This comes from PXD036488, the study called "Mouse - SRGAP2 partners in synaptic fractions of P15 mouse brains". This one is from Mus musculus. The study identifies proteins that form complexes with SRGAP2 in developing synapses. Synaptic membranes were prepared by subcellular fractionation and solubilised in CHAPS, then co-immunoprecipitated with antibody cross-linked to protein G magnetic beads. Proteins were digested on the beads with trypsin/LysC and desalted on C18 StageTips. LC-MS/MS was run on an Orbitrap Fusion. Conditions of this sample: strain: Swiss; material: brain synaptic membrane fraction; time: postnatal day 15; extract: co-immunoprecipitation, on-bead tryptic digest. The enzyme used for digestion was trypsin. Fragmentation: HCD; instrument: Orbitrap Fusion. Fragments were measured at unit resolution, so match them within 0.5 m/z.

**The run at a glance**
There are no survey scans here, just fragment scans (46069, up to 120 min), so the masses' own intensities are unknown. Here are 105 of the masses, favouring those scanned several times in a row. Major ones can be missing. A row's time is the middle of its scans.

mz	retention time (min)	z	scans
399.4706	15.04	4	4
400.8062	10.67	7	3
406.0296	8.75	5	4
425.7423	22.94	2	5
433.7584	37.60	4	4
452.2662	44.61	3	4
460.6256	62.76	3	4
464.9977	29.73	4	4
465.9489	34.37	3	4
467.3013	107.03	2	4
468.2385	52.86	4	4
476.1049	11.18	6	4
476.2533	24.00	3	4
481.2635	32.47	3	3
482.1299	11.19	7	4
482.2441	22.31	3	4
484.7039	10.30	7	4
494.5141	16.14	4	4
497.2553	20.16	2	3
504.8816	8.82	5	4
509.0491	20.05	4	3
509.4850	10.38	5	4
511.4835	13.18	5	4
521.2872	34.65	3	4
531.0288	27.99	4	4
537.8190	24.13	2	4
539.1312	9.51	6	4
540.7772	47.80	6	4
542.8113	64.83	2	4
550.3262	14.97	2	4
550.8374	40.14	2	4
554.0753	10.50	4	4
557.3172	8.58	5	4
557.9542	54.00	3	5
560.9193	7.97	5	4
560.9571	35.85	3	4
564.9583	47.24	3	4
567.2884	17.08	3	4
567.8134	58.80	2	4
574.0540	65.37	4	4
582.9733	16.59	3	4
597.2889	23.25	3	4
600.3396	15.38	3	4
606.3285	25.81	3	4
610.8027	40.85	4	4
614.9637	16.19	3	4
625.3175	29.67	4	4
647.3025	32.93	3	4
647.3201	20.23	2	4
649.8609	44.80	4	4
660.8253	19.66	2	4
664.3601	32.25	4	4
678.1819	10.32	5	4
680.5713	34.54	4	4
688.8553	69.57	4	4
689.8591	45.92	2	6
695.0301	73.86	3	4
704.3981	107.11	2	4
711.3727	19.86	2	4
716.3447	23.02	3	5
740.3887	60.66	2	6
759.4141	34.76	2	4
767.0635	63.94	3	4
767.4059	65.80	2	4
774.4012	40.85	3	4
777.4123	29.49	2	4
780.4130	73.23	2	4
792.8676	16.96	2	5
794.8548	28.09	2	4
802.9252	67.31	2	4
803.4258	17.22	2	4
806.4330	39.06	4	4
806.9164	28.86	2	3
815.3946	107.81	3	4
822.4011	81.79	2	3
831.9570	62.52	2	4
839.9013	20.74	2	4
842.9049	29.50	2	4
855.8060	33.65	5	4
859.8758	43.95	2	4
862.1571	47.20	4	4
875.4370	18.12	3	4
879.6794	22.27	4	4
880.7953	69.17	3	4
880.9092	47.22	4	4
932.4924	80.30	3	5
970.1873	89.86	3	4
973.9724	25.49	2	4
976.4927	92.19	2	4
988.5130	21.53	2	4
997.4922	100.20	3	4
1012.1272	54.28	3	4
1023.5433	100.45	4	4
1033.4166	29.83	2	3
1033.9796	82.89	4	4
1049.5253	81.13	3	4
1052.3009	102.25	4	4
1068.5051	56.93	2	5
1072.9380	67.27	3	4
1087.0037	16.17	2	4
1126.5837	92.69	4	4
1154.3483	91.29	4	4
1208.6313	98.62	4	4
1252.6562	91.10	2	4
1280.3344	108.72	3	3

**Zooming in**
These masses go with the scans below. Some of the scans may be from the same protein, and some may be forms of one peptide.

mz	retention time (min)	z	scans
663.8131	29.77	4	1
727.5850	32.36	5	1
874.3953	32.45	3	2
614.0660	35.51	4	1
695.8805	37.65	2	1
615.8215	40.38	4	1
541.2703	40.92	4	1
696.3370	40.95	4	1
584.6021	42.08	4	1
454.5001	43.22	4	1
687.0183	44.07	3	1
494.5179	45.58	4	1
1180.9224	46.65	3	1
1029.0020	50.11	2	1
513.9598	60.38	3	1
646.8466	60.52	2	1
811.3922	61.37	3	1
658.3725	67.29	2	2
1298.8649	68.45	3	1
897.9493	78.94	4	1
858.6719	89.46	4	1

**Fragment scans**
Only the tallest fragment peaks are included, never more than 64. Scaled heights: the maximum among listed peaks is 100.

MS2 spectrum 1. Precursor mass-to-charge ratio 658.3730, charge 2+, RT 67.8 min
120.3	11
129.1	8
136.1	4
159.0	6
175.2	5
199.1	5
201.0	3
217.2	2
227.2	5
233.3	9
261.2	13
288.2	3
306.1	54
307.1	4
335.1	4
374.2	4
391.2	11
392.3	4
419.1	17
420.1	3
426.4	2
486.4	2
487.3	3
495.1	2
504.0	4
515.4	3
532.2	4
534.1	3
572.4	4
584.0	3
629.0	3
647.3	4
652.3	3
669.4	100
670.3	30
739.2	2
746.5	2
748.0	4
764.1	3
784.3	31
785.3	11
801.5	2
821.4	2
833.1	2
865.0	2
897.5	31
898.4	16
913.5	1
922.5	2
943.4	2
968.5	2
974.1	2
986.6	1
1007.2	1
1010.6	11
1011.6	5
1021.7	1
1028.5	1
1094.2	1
Labelled peaks: no assignments
Match: none found

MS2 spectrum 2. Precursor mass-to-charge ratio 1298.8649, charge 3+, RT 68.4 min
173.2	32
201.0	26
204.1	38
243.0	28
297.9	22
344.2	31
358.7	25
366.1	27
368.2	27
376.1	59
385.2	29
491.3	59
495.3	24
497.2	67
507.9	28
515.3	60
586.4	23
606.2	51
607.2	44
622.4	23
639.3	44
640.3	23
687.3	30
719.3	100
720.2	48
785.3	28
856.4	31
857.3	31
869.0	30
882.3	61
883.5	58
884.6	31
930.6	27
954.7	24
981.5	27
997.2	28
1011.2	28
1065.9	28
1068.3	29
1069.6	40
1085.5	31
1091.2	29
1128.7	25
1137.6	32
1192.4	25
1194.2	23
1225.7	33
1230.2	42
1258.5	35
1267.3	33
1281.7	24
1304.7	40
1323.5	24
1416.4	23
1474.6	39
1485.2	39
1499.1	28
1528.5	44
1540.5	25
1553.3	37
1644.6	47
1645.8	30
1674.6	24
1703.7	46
Labelled peaks: 204.1: y2; 376.1: y4; 491.3: y5; 606.2: y6; 719.3: y7; 882.3: y8; 1068.3: y9; 1528.5: y13; 201.0: b2; 785.3: b8; 639.3: b7-NH3; 856.4: b17-H2O^2 or a9; 640.3: b7-NH3 13C; 720.2: y7 13C
Match: SLQNAAAEVKGDAETDEEDDYDDDDDWYLDDATGK
Probability: 0.90
From: Serine/threonine-protein kinase RIO1 (Riok1, Q922Q2)

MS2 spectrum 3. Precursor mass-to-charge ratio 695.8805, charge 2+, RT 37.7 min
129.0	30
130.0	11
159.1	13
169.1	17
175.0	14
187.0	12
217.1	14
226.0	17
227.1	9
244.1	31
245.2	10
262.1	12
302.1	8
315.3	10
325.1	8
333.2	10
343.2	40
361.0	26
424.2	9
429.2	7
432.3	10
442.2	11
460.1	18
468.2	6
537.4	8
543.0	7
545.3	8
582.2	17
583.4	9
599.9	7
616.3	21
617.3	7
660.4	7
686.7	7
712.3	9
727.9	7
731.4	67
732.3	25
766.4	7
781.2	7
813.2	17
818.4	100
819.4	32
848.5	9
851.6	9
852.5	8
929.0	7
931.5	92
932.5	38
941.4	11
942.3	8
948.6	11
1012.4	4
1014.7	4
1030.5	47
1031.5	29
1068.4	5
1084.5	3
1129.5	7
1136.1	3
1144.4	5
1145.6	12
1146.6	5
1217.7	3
Labelled peaks: 731.4: y7; 818.4: y8; 931.5: y9; 1030.5: y10; 1129.5: y11; 262.1: b3; 361.0: b4; 460.1: b5; 660.4: b7; 1145.6: b12; 429.2: y4-NH3; 616.3: y6-H2O; 244.1: b3-H2O; 343.2: b4-H2O; 442.2: b5-H2O; 333.2: a4; 432.3: a5; 545.3: a6; 175.0: b2 or y1; 732.3: y7 13C; 819.4: y8 13C; 932.5: y9 13C; 1031.5: y10 13C; 1146.6: b12 13C
Match: SSSVVLSPSTSLAR
Probability: 0.99
From: Neuron navigator 3 (Nav3, Q80TN7)

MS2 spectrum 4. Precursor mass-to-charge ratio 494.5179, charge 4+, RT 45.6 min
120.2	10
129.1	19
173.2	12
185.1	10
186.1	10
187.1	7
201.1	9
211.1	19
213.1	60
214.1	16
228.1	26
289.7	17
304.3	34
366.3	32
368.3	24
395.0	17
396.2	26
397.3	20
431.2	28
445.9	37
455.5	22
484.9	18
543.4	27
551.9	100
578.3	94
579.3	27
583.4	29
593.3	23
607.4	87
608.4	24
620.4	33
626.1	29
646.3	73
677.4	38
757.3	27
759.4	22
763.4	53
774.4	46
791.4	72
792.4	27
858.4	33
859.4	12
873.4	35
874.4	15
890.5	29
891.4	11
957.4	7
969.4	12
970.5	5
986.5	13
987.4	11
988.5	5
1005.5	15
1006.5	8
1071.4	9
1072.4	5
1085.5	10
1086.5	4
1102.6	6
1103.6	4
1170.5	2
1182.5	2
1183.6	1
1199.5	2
Labelled peaks: 431.2: y3; 578.3: y4; 289.7: y4^2; 677.4: y5; 791.4: y6; 396.2: y6^2; 890.5: y7; 445.9: y7^2; 1005.5: y8; 1102.6: y9; 551.9: y9^2; 368.3: y9^3; 583.4: y14^3; 626.1: y15^3; 228.1: b2; 646.3: b5; 759.4: b6; 873.4: b7; 970.5: b8; 1085.5: b9; 543.4: b9^2; 593.3: b10^2; 129.1: y1-H2O; 774.4: y6-NH3; 1199.5: y10-NH3; 211.1: b2-NH3; 579.3: y4 13C; 792.4: y6 13C; 891.4: y7 13C; 1006.5: y8 13C; 1086.5: b9 13C; 1103.6: y9 13C
Match: VQFRDLNPDVNVFQRK
Probability: 0.99
From: V-type proton ATPase 116 kDa subunit a 1 (Atp6v0a1, Q9Z1G4)

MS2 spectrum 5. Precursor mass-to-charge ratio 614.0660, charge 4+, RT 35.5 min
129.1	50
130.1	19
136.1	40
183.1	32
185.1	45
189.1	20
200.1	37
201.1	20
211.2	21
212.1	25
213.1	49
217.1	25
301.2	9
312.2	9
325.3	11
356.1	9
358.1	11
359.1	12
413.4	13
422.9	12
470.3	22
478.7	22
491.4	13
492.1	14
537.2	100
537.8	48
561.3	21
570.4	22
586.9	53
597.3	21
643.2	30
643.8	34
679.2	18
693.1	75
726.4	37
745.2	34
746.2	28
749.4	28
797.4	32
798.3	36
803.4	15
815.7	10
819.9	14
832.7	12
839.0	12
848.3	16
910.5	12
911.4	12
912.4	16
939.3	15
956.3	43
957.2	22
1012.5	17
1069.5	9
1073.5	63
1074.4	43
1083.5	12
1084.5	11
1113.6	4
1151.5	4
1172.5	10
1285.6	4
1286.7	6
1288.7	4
Labelled peaks: 848.3: y8; 1073.5: y10; 537.2: y10^2; 1172.5: y11; 586.9: y11^2; 1285.6: y12; 643.8: y12^2; 693.1: y13^2; 749.4: y14^2; 570.4: y16^3; 912.4: y17^2; 217.1: b2; 745.2: b7; 956.3: b9; 478.7: b9^2; 1069.5: b10; 803.4: b15^2; 129.1: y1-H2O; 939.3: b9-NH3; 1151.5: b11-NH3; 189.1: a2; 957.2: b9 13C; 1074.4: y10 13C
Match: SENKGNDPNIVIVPKDGTGWANK
Probability: 0.90
From: Protein PRRC2B (Prrc2b, Q7TPM1)

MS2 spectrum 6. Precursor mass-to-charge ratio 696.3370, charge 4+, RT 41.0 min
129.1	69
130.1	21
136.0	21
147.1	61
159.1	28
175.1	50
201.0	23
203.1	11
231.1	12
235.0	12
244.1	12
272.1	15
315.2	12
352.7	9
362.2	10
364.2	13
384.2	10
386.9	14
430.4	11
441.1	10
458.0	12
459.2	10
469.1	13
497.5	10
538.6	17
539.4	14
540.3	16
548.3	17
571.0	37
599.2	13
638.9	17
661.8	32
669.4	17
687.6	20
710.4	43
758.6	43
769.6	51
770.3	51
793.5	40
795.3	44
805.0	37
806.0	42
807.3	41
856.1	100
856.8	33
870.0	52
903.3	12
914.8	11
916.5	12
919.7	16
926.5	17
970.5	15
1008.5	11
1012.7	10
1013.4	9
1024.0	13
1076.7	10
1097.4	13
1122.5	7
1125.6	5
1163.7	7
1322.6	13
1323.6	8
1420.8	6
Labelled peaks: 795.3: y7; 1322.6: y12; 661.8: y12^2; 710.4: y13^2; 758.6: y14^2; 807.3: y15^2; 538.6: y15^3; 856.1: y16^2; 571.0: y16^3; 1013.4: y18^2; 1125.6: y21^2; 793.5: y23^3; 203.1: b4^2; 272.1: b3-H2O; 147.1: a2; 175.1: y1 or b2; 159.1: Imm-W; 1323.6: y12 13C
Match: SSDDAGPGAWKPPPPPQSSKPSFSAMR
Probability: 0.99
From: Capping protein, Arp2/3 and myosin-I linker protein 3 (Carmil3, Q3UFQ8)

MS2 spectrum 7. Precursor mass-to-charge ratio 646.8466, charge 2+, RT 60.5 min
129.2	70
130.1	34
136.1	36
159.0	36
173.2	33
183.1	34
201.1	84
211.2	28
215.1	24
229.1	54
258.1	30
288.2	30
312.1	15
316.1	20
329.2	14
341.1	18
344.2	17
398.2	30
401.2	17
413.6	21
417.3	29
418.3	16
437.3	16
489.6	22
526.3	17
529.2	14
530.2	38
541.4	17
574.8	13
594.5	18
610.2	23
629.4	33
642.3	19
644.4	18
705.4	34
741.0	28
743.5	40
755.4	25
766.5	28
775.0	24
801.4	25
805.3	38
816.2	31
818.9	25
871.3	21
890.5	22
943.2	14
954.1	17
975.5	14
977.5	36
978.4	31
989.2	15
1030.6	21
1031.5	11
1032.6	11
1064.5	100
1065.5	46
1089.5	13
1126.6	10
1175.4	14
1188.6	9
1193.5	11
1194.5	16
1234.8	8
Labelled peaks: 417.3: y3; 530.2: y4; 629.4: y5; 743.5: y6; 890.5: y7; 977.5: y8; 1064.5: y9; 1193.5: y10; 229.1: b2; 316.1: b3; 211.2: b2-H2O; 201.1: a2; 288.2: y2 or a3; 1065.5: y9 13C
Match: VESSFNVLEIR
Probability: 0.99
From: Capping protein, Arp2/3 and myosin-I linker protein 3 (Carmil3, Q3UFQ8)

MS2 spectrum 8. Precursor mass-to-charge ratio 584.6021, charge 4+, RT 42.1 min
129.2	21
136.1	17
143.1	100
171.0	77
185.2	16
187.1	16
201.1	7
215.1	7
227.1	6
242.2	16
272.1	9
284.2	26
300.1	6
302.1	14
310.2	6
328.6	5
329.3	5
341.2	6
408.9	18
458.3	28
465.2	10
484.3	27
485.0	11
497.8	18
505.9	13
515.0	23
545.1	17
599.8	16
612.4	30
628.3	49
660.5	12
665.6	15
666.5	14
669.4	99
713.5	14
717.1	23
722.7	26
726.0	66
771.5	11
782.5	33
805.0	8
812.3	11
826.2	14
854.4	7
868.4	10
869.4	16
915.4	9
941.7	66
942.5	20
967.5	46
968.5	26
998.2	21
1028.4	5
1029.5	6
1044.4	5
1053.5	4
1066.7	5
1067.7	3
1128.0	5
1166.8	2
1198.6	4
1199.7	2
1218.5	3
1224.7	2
Labelled peaks: 458.3: y4; 545.1: y5; 771.5: y7; 967.5: y9; 484.3: y9^2; 1066.7: y10; 941.7: y17^2; 628.3: y17^3; 998.2: y18^2; 722.7: y20^3; 171.0: b2; 341.2: b4; 129.2: y1-H2O; 1029.5: b20-H2O^2; 143.1: a2; 242.2: b3 or y2-H2O; 968.5: y9 13C; 1067.7: y10 13C
Match: AVAVLPTTHNHKVPVLISPTLK
Probability: 0.99
From: Tyrosine-protein kinase ABL2 (Abl2, Q4JIM5)

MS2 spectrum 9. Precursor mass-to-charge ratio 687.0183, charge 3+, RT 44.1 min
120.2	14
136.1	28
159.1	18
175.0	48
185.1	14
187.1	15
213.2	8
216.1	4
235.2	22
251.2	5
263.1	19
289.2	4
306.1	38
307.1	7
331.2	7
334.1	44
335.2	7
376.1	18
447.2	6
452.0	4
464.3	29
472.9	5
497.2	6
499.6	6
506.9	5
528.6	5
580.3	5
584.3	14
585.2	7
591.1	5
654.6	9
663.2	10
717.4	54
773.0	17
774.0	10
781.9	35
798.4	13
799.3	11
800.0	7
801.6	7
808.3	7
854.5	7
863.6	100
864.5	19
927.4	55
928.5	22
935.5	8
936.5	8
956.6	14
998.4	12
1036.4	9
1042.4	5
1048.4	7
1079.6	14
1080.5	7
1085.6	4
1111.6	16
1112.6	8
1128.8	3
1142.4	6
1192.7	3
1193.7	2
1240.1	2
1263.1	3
Labelled peaks: 331.2: y3; 584.3: y5; 798.4: y7; 935.5: y8; 1079.6: y10; 1192.7: y11; 717.4: y14^2; 781.9: y15^2; 863.6: y16^2; 956.6: y17^2; 334.1: b2; 497.2: b3; 216.1: y2-H2O; 773.0: y15-H2O^2; 854.5: y16-H2O^2; 306.1: a2; 136.1: Imm-Y; 159.1: Imm-W; 585.2: y5 13C; 1080.5: y10 13C; 1193.7: y11 13C
Match: FWYEGPSLGSHLTPRPSK
Probability: 0.99
From: Putative ribosome-binding factor A, mitochondrial (Rbfa, Q6P3B9)

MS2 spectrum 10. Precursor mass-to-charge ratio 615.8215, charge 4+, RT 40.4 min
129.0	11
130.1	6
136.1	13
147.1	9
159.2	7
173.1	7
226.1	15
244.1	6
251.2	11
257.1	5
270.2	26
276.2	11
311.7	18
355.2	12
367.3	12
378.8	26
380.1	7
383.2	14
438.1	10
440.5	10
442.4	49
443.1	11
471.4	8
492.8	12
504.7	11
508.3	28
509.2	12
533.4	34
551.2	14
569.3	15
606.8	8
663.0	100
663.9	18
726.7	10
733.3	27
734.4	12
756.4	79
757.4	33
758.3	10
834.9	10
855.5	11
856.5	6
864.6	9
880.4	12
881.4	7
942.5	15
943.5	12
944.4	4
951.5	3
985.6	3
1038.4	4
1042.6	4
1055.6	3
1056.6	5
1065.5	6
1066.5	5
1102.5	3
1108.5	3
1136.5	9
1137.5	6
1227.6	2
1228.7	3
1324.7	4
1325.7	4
Labelled peaks: 756.4: y7; 378.8: y7^2; 855.5: y8; 942.5: y9; 1055.6: y10; 1227.6: y12; 1324.7: y13; 663.0: y13^2; 442.4: y13^3; 864.6: y17^2; 251.2: b2; 380.1: b3; 508.3: b4; 733.3: b6; 367.3: b6^2; 880.4: b7; 504.7: b8^2; 1065.5: b9; 533.4: b9^2; 1136.5: b10; 1108.5: a10; 509.2: b4 13C; 734.4: b6 13C; 757.4: y7 13C; 856.5: y8 13C; 881.4: b7 13C; 1066.5: b9 13C; 1137.5: b10 13C
Match: LHEQPQFQGAPGDLSVPAVEKGR
Probability: 0.99
From: Regulating synaptic membrane exocytosis protein 2 (Rims2, Q9EQZ7)

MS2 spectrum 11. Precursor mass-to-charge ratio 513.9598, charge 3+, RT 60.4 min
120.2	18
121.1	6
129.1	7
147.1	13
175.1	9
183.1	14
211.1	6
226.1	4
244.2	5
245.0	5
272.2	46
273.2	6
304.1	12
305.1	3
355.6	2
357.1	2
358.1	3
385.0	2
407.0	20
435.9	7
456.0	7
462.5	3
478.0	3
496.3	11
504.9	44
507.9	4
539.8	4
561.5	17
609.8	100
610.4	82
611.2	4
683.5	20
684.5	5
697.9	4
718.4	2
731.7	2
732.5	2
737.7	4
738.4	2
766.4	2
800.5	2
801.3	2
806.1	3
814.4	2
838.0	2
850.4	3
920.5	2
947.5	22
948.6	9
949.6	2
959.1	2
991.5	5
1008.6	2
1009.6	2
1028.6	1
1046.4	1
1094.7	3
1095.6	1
Labelled peaks: 272.2: y2; 1008.6: y8; 504.9: y8^2; 609.8: y10^2; 407.0: y10^3; 435.9: b8^2; 766.4: y6-NH3; 991.5: y8-NH3; 304.1: b3-H2O; 147.1: a2; 175.1: y1 or b2; 496.3: y4-H2O or y8-NH3^2; 561.5: y9^2 or b10-H2O^2; 683.5: y11^2 or b12^2; 120.2: Imm-F
Match: SSFPLPQLRLEPR
Probability: 0.99
From: Protein PRRC2B (Prrc2b, Q7TPM1)

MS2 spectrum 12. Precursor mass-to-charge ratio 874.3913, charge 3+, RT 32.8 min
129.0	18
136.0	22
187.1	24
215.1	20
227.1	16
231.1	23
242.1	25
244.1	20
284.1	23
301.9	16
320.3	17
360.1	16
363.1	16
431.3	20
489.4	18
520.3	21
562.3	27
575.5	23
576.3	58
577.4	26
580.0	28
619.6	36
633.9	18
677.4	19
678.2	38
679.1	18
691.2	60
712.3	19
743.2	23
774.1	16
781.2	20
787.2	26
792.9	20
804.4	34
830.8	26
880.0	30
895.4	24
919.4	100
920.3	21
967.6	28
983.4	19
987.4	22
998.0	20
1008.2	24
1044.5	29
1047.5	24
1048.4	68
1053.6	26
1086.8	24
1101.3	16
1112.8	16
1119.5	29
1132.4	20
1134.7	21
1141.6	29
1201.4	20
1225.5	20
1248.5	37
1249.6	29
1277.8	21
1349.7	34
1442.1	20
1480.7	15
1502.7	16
Labelled peaks: 576.3: y6; 691.2: y7; 804.4: y8; 919.4: y9; 1048.4: y10; 1119.5: y11; 1248.5: y12; 1349.7: y13; 1480.7: y14; 242.1: b2; 983.4: b8; 1141.6: b10; 1502.7: b13; 787.2: b14^2; 244.1: y2-H2O; 678.2: b12-H2O^2; 577.4: y6 13C; 920.3: y9 13C; 1249.6: y12 13C
Match: LQQHQNM[Oxidation]SASMTEAEDLDGGSLSR
Probability: 0.80
Alternative assignments: LQQHQNMSASM[Oxidation]TEAEDLDGGSLSR, probability 0.10
From: a variant or close relative of Exocyst complex component 1 (Exoc1, Q8R3S6)

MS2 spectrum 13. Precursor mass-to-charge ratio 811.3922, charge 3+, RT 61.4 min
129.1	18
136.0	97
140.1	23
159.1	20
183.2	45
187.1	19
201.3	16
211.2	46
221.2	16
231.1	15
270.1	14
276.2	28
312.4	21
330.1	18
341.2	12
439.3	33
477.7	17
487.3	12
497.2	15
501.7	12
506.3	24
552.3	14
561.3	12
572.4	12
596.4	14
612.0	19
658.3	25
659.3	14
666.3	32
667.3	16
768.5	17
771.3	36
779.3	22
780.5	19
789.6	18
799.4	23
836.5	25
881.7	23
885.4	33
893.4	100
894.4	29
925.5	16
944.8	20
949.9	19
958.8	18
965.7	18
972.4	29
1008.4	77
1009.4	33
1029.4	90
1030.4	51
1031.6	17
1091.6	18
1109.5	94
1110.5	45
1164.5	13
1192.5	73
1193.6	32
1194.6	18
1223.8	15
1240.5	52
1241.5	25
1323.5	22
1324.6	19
Labelled peaks: 276.2: y2; 439.3: y3; 552.3: y4; 666.3: y5; 779.3: y6; 836.5: y7; 893.4: y8; 1008.4: y9; 1109.5: y10; 1240.5: y11; 658.3: b6; 330.1: b6^2; 771.3: b7; 885.4: b8; 972.4: b9; 1029.4: b10; 1192.5: b11; 1323.5: b12; 1091.6: y10-H2O; 183.2: b2-H2O; 136.0: Imm-Y; 667.3: y5 13C; 894.4: y8 13C; 1009.4: y9 13C; 1030.4: b10 13C; 1110.5: y10 13C; 1193.6: b11 13C; 1241.5: y11 13C; 1324.6: b12 13C
Match: SLRADDINSGYMTDGGLNLYTR
Probability: 0.99
From: Neuron navigator 3 (Nav3, Q80TN7)

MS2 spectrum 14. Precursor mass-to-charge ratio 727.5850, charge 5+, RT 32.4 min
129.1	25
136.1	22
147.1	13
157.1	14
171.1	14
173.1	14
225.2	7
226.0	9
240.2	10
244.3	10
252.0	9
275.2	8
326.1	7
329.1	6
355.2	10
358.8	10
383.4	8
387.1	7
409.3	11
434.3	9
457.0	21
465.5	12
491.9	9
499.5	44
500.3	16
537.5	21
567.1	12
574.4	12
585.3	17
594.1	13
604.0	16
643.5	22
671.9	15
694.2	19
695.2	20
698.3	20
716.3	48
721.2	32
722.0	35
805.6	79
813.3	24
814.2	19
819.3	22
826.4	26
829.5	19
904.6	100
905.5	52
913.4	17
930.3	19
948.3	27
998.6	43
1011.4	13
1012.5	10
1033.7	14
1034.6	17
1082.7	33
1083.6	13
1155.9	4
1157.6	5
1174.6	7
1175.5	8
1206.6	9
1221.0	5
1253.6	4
Labelled peaks: 147.1: y1; 826.4: y8; 805.6: y15^2; 904.6: y17^2; 948.3: y18^2; 998.6: y19^2; 1082.7: y21^2; 722.0: y21^3; 1174.6: y23^2; 225.2: b2; 585.3: b6; 716.3: b7; 358.8: b7^2; 829.5: b8; 930.3: b9; 1157.6: b11; 643.5: b12^2; 819.3: b16^2; 913.4: b18^2; 129.1: y1-H2O; 698.3: b7-H2O
Match: HSATSTMLTVKQPSPATSPTPSSDRLKPPVTEGVK with an M+1 precursor
Probability: 0.90
From: Neuron navigator 3 (Nav3, Q80TN7)

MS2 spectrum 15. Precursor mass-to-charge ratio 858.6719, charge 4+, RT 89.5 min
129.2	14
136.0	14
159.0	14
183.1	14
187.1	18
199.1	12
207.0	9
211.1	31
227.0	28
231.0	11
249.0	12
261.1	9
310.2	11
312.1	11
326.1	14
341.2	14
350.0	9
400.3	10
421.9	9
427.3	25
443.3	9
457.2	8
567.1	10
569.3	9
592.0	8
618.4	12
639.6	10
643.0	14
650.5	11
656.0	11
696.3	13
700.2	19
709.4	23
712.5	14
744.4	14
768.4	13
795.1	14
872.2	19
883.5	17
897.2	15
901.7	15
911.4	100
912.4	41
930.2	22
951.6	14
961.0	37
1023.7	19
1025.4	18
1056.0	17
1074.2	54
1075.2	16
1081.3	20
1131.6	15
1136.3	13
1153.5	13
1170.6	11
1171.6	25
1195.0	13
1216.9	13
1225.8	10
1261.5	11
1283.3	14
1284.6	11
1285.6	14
Labelled peaks: 911.4: y15^2; 961.0: y16^2; 1025.4: y17^2; 1074.2: y18^2; 427.3: b4; 768.4: b7; 883.5: b8; 1170.6: b11; 1284.6: b12; 643.0: b12^2; 129.2: y1-H2O; 183.1: b2-NH3; 1153.5: b11-NH3
Match: KANIPIMDTGENPEVPFPRDMIDLEANFEK with an M+1 precursor
Probability: 0.85
Alternative assignments: KANIPIMDTGEN[Deamidated]PEVPFPRDMIDLEANFEK, probability 0.05
From: V-type proton ATPase 116 kDa subunit a 1 (Atp6v0a1, Q9Z1G4)

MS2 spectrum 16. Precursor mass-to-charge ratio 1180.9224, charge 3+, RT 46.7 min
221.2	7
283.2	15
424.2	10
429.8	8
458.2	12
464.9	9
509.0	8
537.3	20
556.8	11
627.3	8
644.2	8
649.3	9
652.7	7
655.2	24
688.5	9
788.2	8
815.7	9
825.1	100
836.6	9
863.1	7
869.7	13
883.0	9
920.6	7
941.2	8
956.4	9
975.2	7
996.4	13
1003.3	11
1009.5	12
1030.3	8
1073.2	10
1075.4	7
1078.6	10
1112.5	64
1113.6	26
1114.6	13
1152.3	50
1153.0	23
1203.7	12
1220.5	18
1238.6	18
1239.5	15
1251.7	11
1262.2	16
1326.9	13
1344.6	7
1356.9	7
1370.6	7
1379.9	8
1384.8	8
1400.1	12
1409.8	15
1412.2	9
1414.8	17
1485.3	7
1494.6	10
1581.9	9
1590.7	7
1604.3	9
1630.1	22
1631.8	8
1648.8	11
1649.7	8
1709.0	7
Labelled peaks: 458.2: y3; 464.9: y8^2; 1112.5: y10; 556.8: y10^2; 1648.8: y16; 825.1: y16^2; 1152.3: y23^2; 1494.6: y30^2; 1630.1: y33^2; 283.2: b3; 1009.5: b11; 1238.6: b13; 1590.7: b34^2; 1631.8: y16-NH3; 1485.3: y30-H2O^2; 537.3: b6-NH3; 1220.5: b13-H2O; 1414.8: b15-H2O; 883.0: b19^2 or y26^3; 1113.6: y10 13C; 1239.5: b13 13C; 1649.7: y16 13C
Match: GPQPSSGINGNTQPPSTSGQPPASAIPSPSASKPWR
Probability: 0.90
From: Neuron navigator 3 (Nav3, Q80TN7)

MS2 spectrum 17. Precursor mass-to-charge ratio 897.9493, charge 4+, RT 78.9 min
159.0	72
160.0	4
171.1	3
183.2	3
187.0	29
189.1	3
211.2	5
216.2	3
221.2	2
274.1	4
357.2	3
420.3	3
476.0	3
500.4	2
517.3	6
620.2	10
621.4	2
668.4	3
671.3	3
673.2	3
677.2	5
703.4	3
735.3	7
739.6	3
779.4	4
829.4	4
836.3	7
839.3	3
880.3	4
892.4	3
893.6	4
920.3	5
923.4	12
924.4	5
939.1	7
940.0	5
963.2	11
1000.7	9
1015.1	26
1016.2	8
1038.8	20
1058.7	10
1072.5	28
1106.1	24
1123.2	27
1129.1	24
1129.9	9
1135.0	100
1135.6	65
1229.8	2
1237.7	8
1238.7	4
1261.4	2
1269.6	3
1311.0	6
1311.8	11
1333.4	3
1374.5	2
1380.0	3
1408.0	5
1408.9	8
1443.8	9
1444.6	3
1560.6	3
Labelled peaks: 420.3: y3; 620.2: y5; 735.3: y6; 836.3: y7; 923.4: y8; 1015.1: y18^2; 1058.7: y19^2; 1123.2: y20^2; 1237.7: y22^2; 1443.8: y26^2; 963.2: y26^3; 1000.7: y27^3; 1038.8: y28^3; 1072.5: y29^3; 1106.1: y30^3; 1135.0: y31^3; 187.0: b2; 274.1: b3; 703.4: b7; 1560.6: b15; 829.4: b16^2; 1269.6: b24^2; 357.2: b4-H2O; 159.0: a2; 1129.1: y31-H2O^3 or y31-NH3^3; 621.4: y5 13C; 924.4: y8 13C
Match: SVSTTNIAGHFNDESPLGLRQILSQSTDSLNMR
Probability: 0.99
From: Rho guanine nucleotide exchange factor 2 (Arhgef2, Q60875)

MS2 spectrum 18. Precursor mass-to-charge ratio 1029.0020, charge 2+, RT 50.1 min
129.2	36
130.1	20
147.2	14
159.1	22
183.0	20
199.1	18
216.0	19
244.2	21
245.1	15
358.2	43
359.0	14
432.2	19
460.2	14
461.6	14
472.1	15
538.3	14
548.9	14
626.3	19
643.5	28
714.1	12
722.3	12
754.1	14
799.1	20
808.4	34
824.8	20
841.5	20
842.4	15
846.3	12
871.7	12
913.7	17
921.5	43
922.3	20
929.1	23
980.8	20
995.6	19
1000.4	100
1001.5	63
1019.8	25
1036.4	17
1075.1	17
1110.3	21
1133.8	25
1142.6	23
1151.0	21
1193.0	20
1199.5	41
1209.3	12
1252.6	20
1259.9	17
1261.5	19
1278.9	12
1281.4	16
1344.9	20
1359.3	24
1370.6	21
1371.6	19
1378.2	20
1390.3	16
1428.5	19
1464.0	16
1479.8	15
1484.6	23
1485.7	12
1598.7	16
Labelled peaks: 147.2: y1; 244.2: y2; 358.2: y3; 1000.4: y9; 1199.5: y11; 1370.6: y13; 1484.6: y14; 921.5: y17^2; 216.0: b2; 460.2: b4; 129.2: y1-H2O; 199.1: b2-NH3; 432.2: a4; 1019.8: precursor-H2O^2; 359.0: y3 13C; 1001.5: y9 13C; 1371.6: y13 13C; 1485.7: y14 13C
Match: TNPFLNGNAQPSTDELNPK
Probability: 0.99
From: SH3 domain-binding protein 4 (Sh3bp4, Q921I6)

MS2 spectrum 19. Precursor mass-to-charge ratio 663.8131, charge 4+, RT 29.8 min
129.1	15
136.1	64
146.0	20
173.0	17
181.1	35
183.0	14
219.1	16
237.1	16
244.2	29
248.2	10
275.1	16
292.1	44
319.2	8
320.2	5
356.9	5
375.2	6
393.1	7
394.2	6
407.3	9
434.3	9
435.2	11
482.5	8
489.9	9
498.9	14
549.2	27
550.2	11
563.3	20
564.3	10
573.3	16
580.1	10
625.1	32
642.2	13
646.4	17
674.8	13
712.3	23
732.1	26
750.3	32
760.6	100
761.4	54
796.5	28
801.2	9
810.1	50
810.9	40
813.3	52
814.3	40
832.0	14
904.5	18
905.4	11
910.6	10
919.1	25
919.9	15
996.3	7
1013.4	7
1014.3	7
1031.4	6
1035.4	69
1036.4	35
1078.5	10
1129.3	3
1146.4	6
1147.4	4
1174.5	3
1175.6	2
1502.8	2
Labelled peaks: 181.1: y3^2; 919.9: b17^2; 1146.4: b21^2; 244.2: y2-H2O; 796.5: y7-H2O; 1014.3: b10-H2O
Match: ASVLQMDSSIFLDDDSNQPMPVSR
Probability: 0.80
Alternative assignments: something else, probability 0.20
From: UPF0688 protein C1orf174 homolog (Q80WR5), if the peptide is right

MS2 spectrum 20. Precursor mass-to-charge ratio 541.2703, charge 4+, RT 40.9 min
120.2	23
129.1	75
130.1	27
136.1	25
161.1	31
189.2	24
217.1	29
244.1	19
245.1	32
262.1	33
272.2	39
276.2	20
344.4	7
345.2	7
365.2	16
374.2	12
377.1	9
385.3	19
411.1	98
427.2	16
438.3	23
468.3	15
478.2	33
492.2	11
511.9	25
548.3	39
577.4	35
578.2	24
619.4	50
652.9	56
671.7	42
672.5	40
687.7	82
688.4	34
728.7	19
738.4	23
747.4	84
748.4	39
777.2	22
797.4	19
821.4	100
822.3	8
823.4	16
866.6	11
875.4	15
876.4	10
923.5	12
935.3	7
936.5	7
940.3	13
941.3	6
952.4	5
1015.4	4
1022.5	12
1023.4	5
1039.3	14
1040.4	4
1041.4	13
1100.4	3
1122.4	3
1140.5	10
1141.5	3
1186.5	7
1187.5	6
Labelled peaks: 272.2: y2; 385.3: y3; 548.3: y4; 619.4: y5; 747.4: y6; 374.2: y6^2; 875.4: y7; 438.3: y7^2; 511.9: y8^2; 797.4: y13^2; 923.5: y15^2; 687.7: y17^3; 189.2: b2; 1041.4: b9; 1140.5: b10; 1122.4: b10-H2O; 161.1: a2; 120.2: Imm-F; 136.1: Imm-Y; 748.4: y6 13C; 876.4: y7 13C; 1141.5: b10 13C
Match: TSQDHVDEEVFKQAYIPR
Probability: 0.99
From: Serine/threonine-protein kinase RIO1 (Riok1, Q922Q2)

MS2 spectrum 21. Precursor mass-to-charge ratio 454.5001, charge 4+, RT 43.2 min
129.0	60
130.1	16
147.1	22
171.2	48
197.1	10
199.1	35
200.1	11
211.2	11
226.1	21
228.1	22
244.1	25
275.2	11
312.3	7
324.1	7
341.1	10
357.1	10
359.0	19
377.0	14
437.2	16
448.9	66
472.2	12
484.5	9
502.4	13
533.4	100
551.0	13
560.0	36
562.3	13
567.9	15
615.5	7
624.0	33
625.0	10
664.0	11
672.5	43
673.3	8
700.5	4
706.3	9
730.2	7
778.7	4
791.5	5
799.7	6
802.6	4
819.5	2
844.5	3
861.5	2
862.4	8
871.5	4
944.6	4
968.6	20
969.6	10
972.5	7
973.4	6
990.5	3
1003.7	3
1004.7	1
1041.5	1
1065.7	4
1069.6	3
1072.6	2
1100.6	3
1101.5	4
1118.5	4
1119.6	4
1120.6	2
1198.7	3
Labelled peaks: 147.1: y1; 275.2: y2; 706.3: y5; 819.5: y6; 1003.7: y8; 502.4: y8^2; 1118.5: y9; 560.0: y9^2; 624.0: y10^2; 672.5: y11^2; 448.9: y11^3; 730.2: y12^2; 228.1: b2; 357.1: b3; 472.2: b4; 129.0: y1-H2O; 1100.6: y9-H2O; 1004.7: y8 13C
Match: INEDPKDALLRQFQK
Probability: 0.99
From: Kinesin-like protein KIF3A (Kif3a, P28741)

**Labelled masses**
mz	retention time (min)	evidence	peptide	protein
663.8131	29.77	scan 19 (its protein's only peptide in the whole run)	ASVLQMDSSIFLDDDSNQPMPVSR (uncertain)	UPF0688 protein C1orf174 homolog (Q80WR5), if the peptide is right (rests on one peptide)
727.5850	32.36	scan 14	HSATSTMLTVKQPSPATSPTPSSDRLKPPVTEGVK with an M+1 precursor	Nav3
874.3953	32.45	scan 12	LQQHQNM[Oxidation]SASMTEAEDLDGGSLSR (site uncertain)	a variant or close relative of Exoc1
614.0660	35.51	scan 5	SENKGNDPNIVIVPKDGTGWANK	Prrc2b
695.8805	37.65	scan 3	SSSVVLSPSTSLAR	Nav3
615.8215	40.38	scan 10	LHEQPQFQGAPGDLSVPAVEKGR	Rims2
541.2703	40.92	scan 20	TSQDHVDEEVFKQAYIPR	Riok1
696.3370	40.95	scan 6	SSDDAGPGAWKPPPPPQSSKPSFSAMR	Carmil3
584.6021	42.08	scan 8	AVAVLPTTHNHKVPVLISPTLK	Abl2
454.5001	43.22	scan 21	INEDPKDALLRQFQK	Kif3a
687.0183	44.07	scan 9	FWYEGPSLGSHLTPRPSK	Rbfa
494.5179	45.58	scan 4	VQFRDLNPDVNVFQRK	Atp6v0a1
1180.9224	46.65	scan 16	GPQPSSGINGNTQPPSTSGQPPASAIPSPSASKPWR	Nav3
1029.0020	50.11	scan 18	TNPFLNGNAQPSTDELNPK	Sh3bp4
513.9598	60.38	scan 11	SSFPLPQLRLEPR	Prrc2b
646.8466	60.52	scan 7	VESSFNVLEIR	Carmil3
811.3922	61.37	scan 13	SLRADDINSGYMTDGGLNLYTR	Nav3
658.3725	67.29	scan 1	unlabelled	-
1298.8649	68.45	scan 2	SLQNAAAEVKGDAETDEEDDYDDDDDWYLDDATGK	Riok1
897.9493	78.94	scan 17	SVSTTNIAGHFNDESPLGLRQILSQSTDSLNMR	Arhgef2
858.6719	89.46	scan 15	KANIPIMDTGENPEVPFPRDMIDLEANFEK with an M+1 precursor	Atp6v0a1

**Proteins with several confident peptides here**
- Scans 2 and 20: 2 peptides of Serine/threonine-protein kinase RIO1 (Riok1, Q922Q2). These scans cover residues 43-77 and 414-431 of its 567 residues.
- Scans 3, 13, 14 and 16: 4 peptides of Neuron navigator 3 (Nav3, Q80TN7). These scans cover residues 298-333, 341-375, 831-852 and 1274-1287 of its 2359 residues.
- Scans 4 and 15: 2 peptides of V-type proton ATPase 116 kDa subunit a 1 (Atp6v0a1, Q9Z1G4). These scans cover residues 35-50 and 74-103 of its 839 residues.
- Scans 5 and 11: 2 peptides of Protein PRRC2B (Prrc2b, Q7TPM1). These scans cover residues 68-90 and 301-313 of its 1486 residues.
- Scans 6 and 7: 2 peptides of Capping protein, Arp2/3 and myosin-I linker protein 3 (Carmil3, Q3UFQ8). These scans cover residues 63-73 and 1193-1219 of its 1375 residues.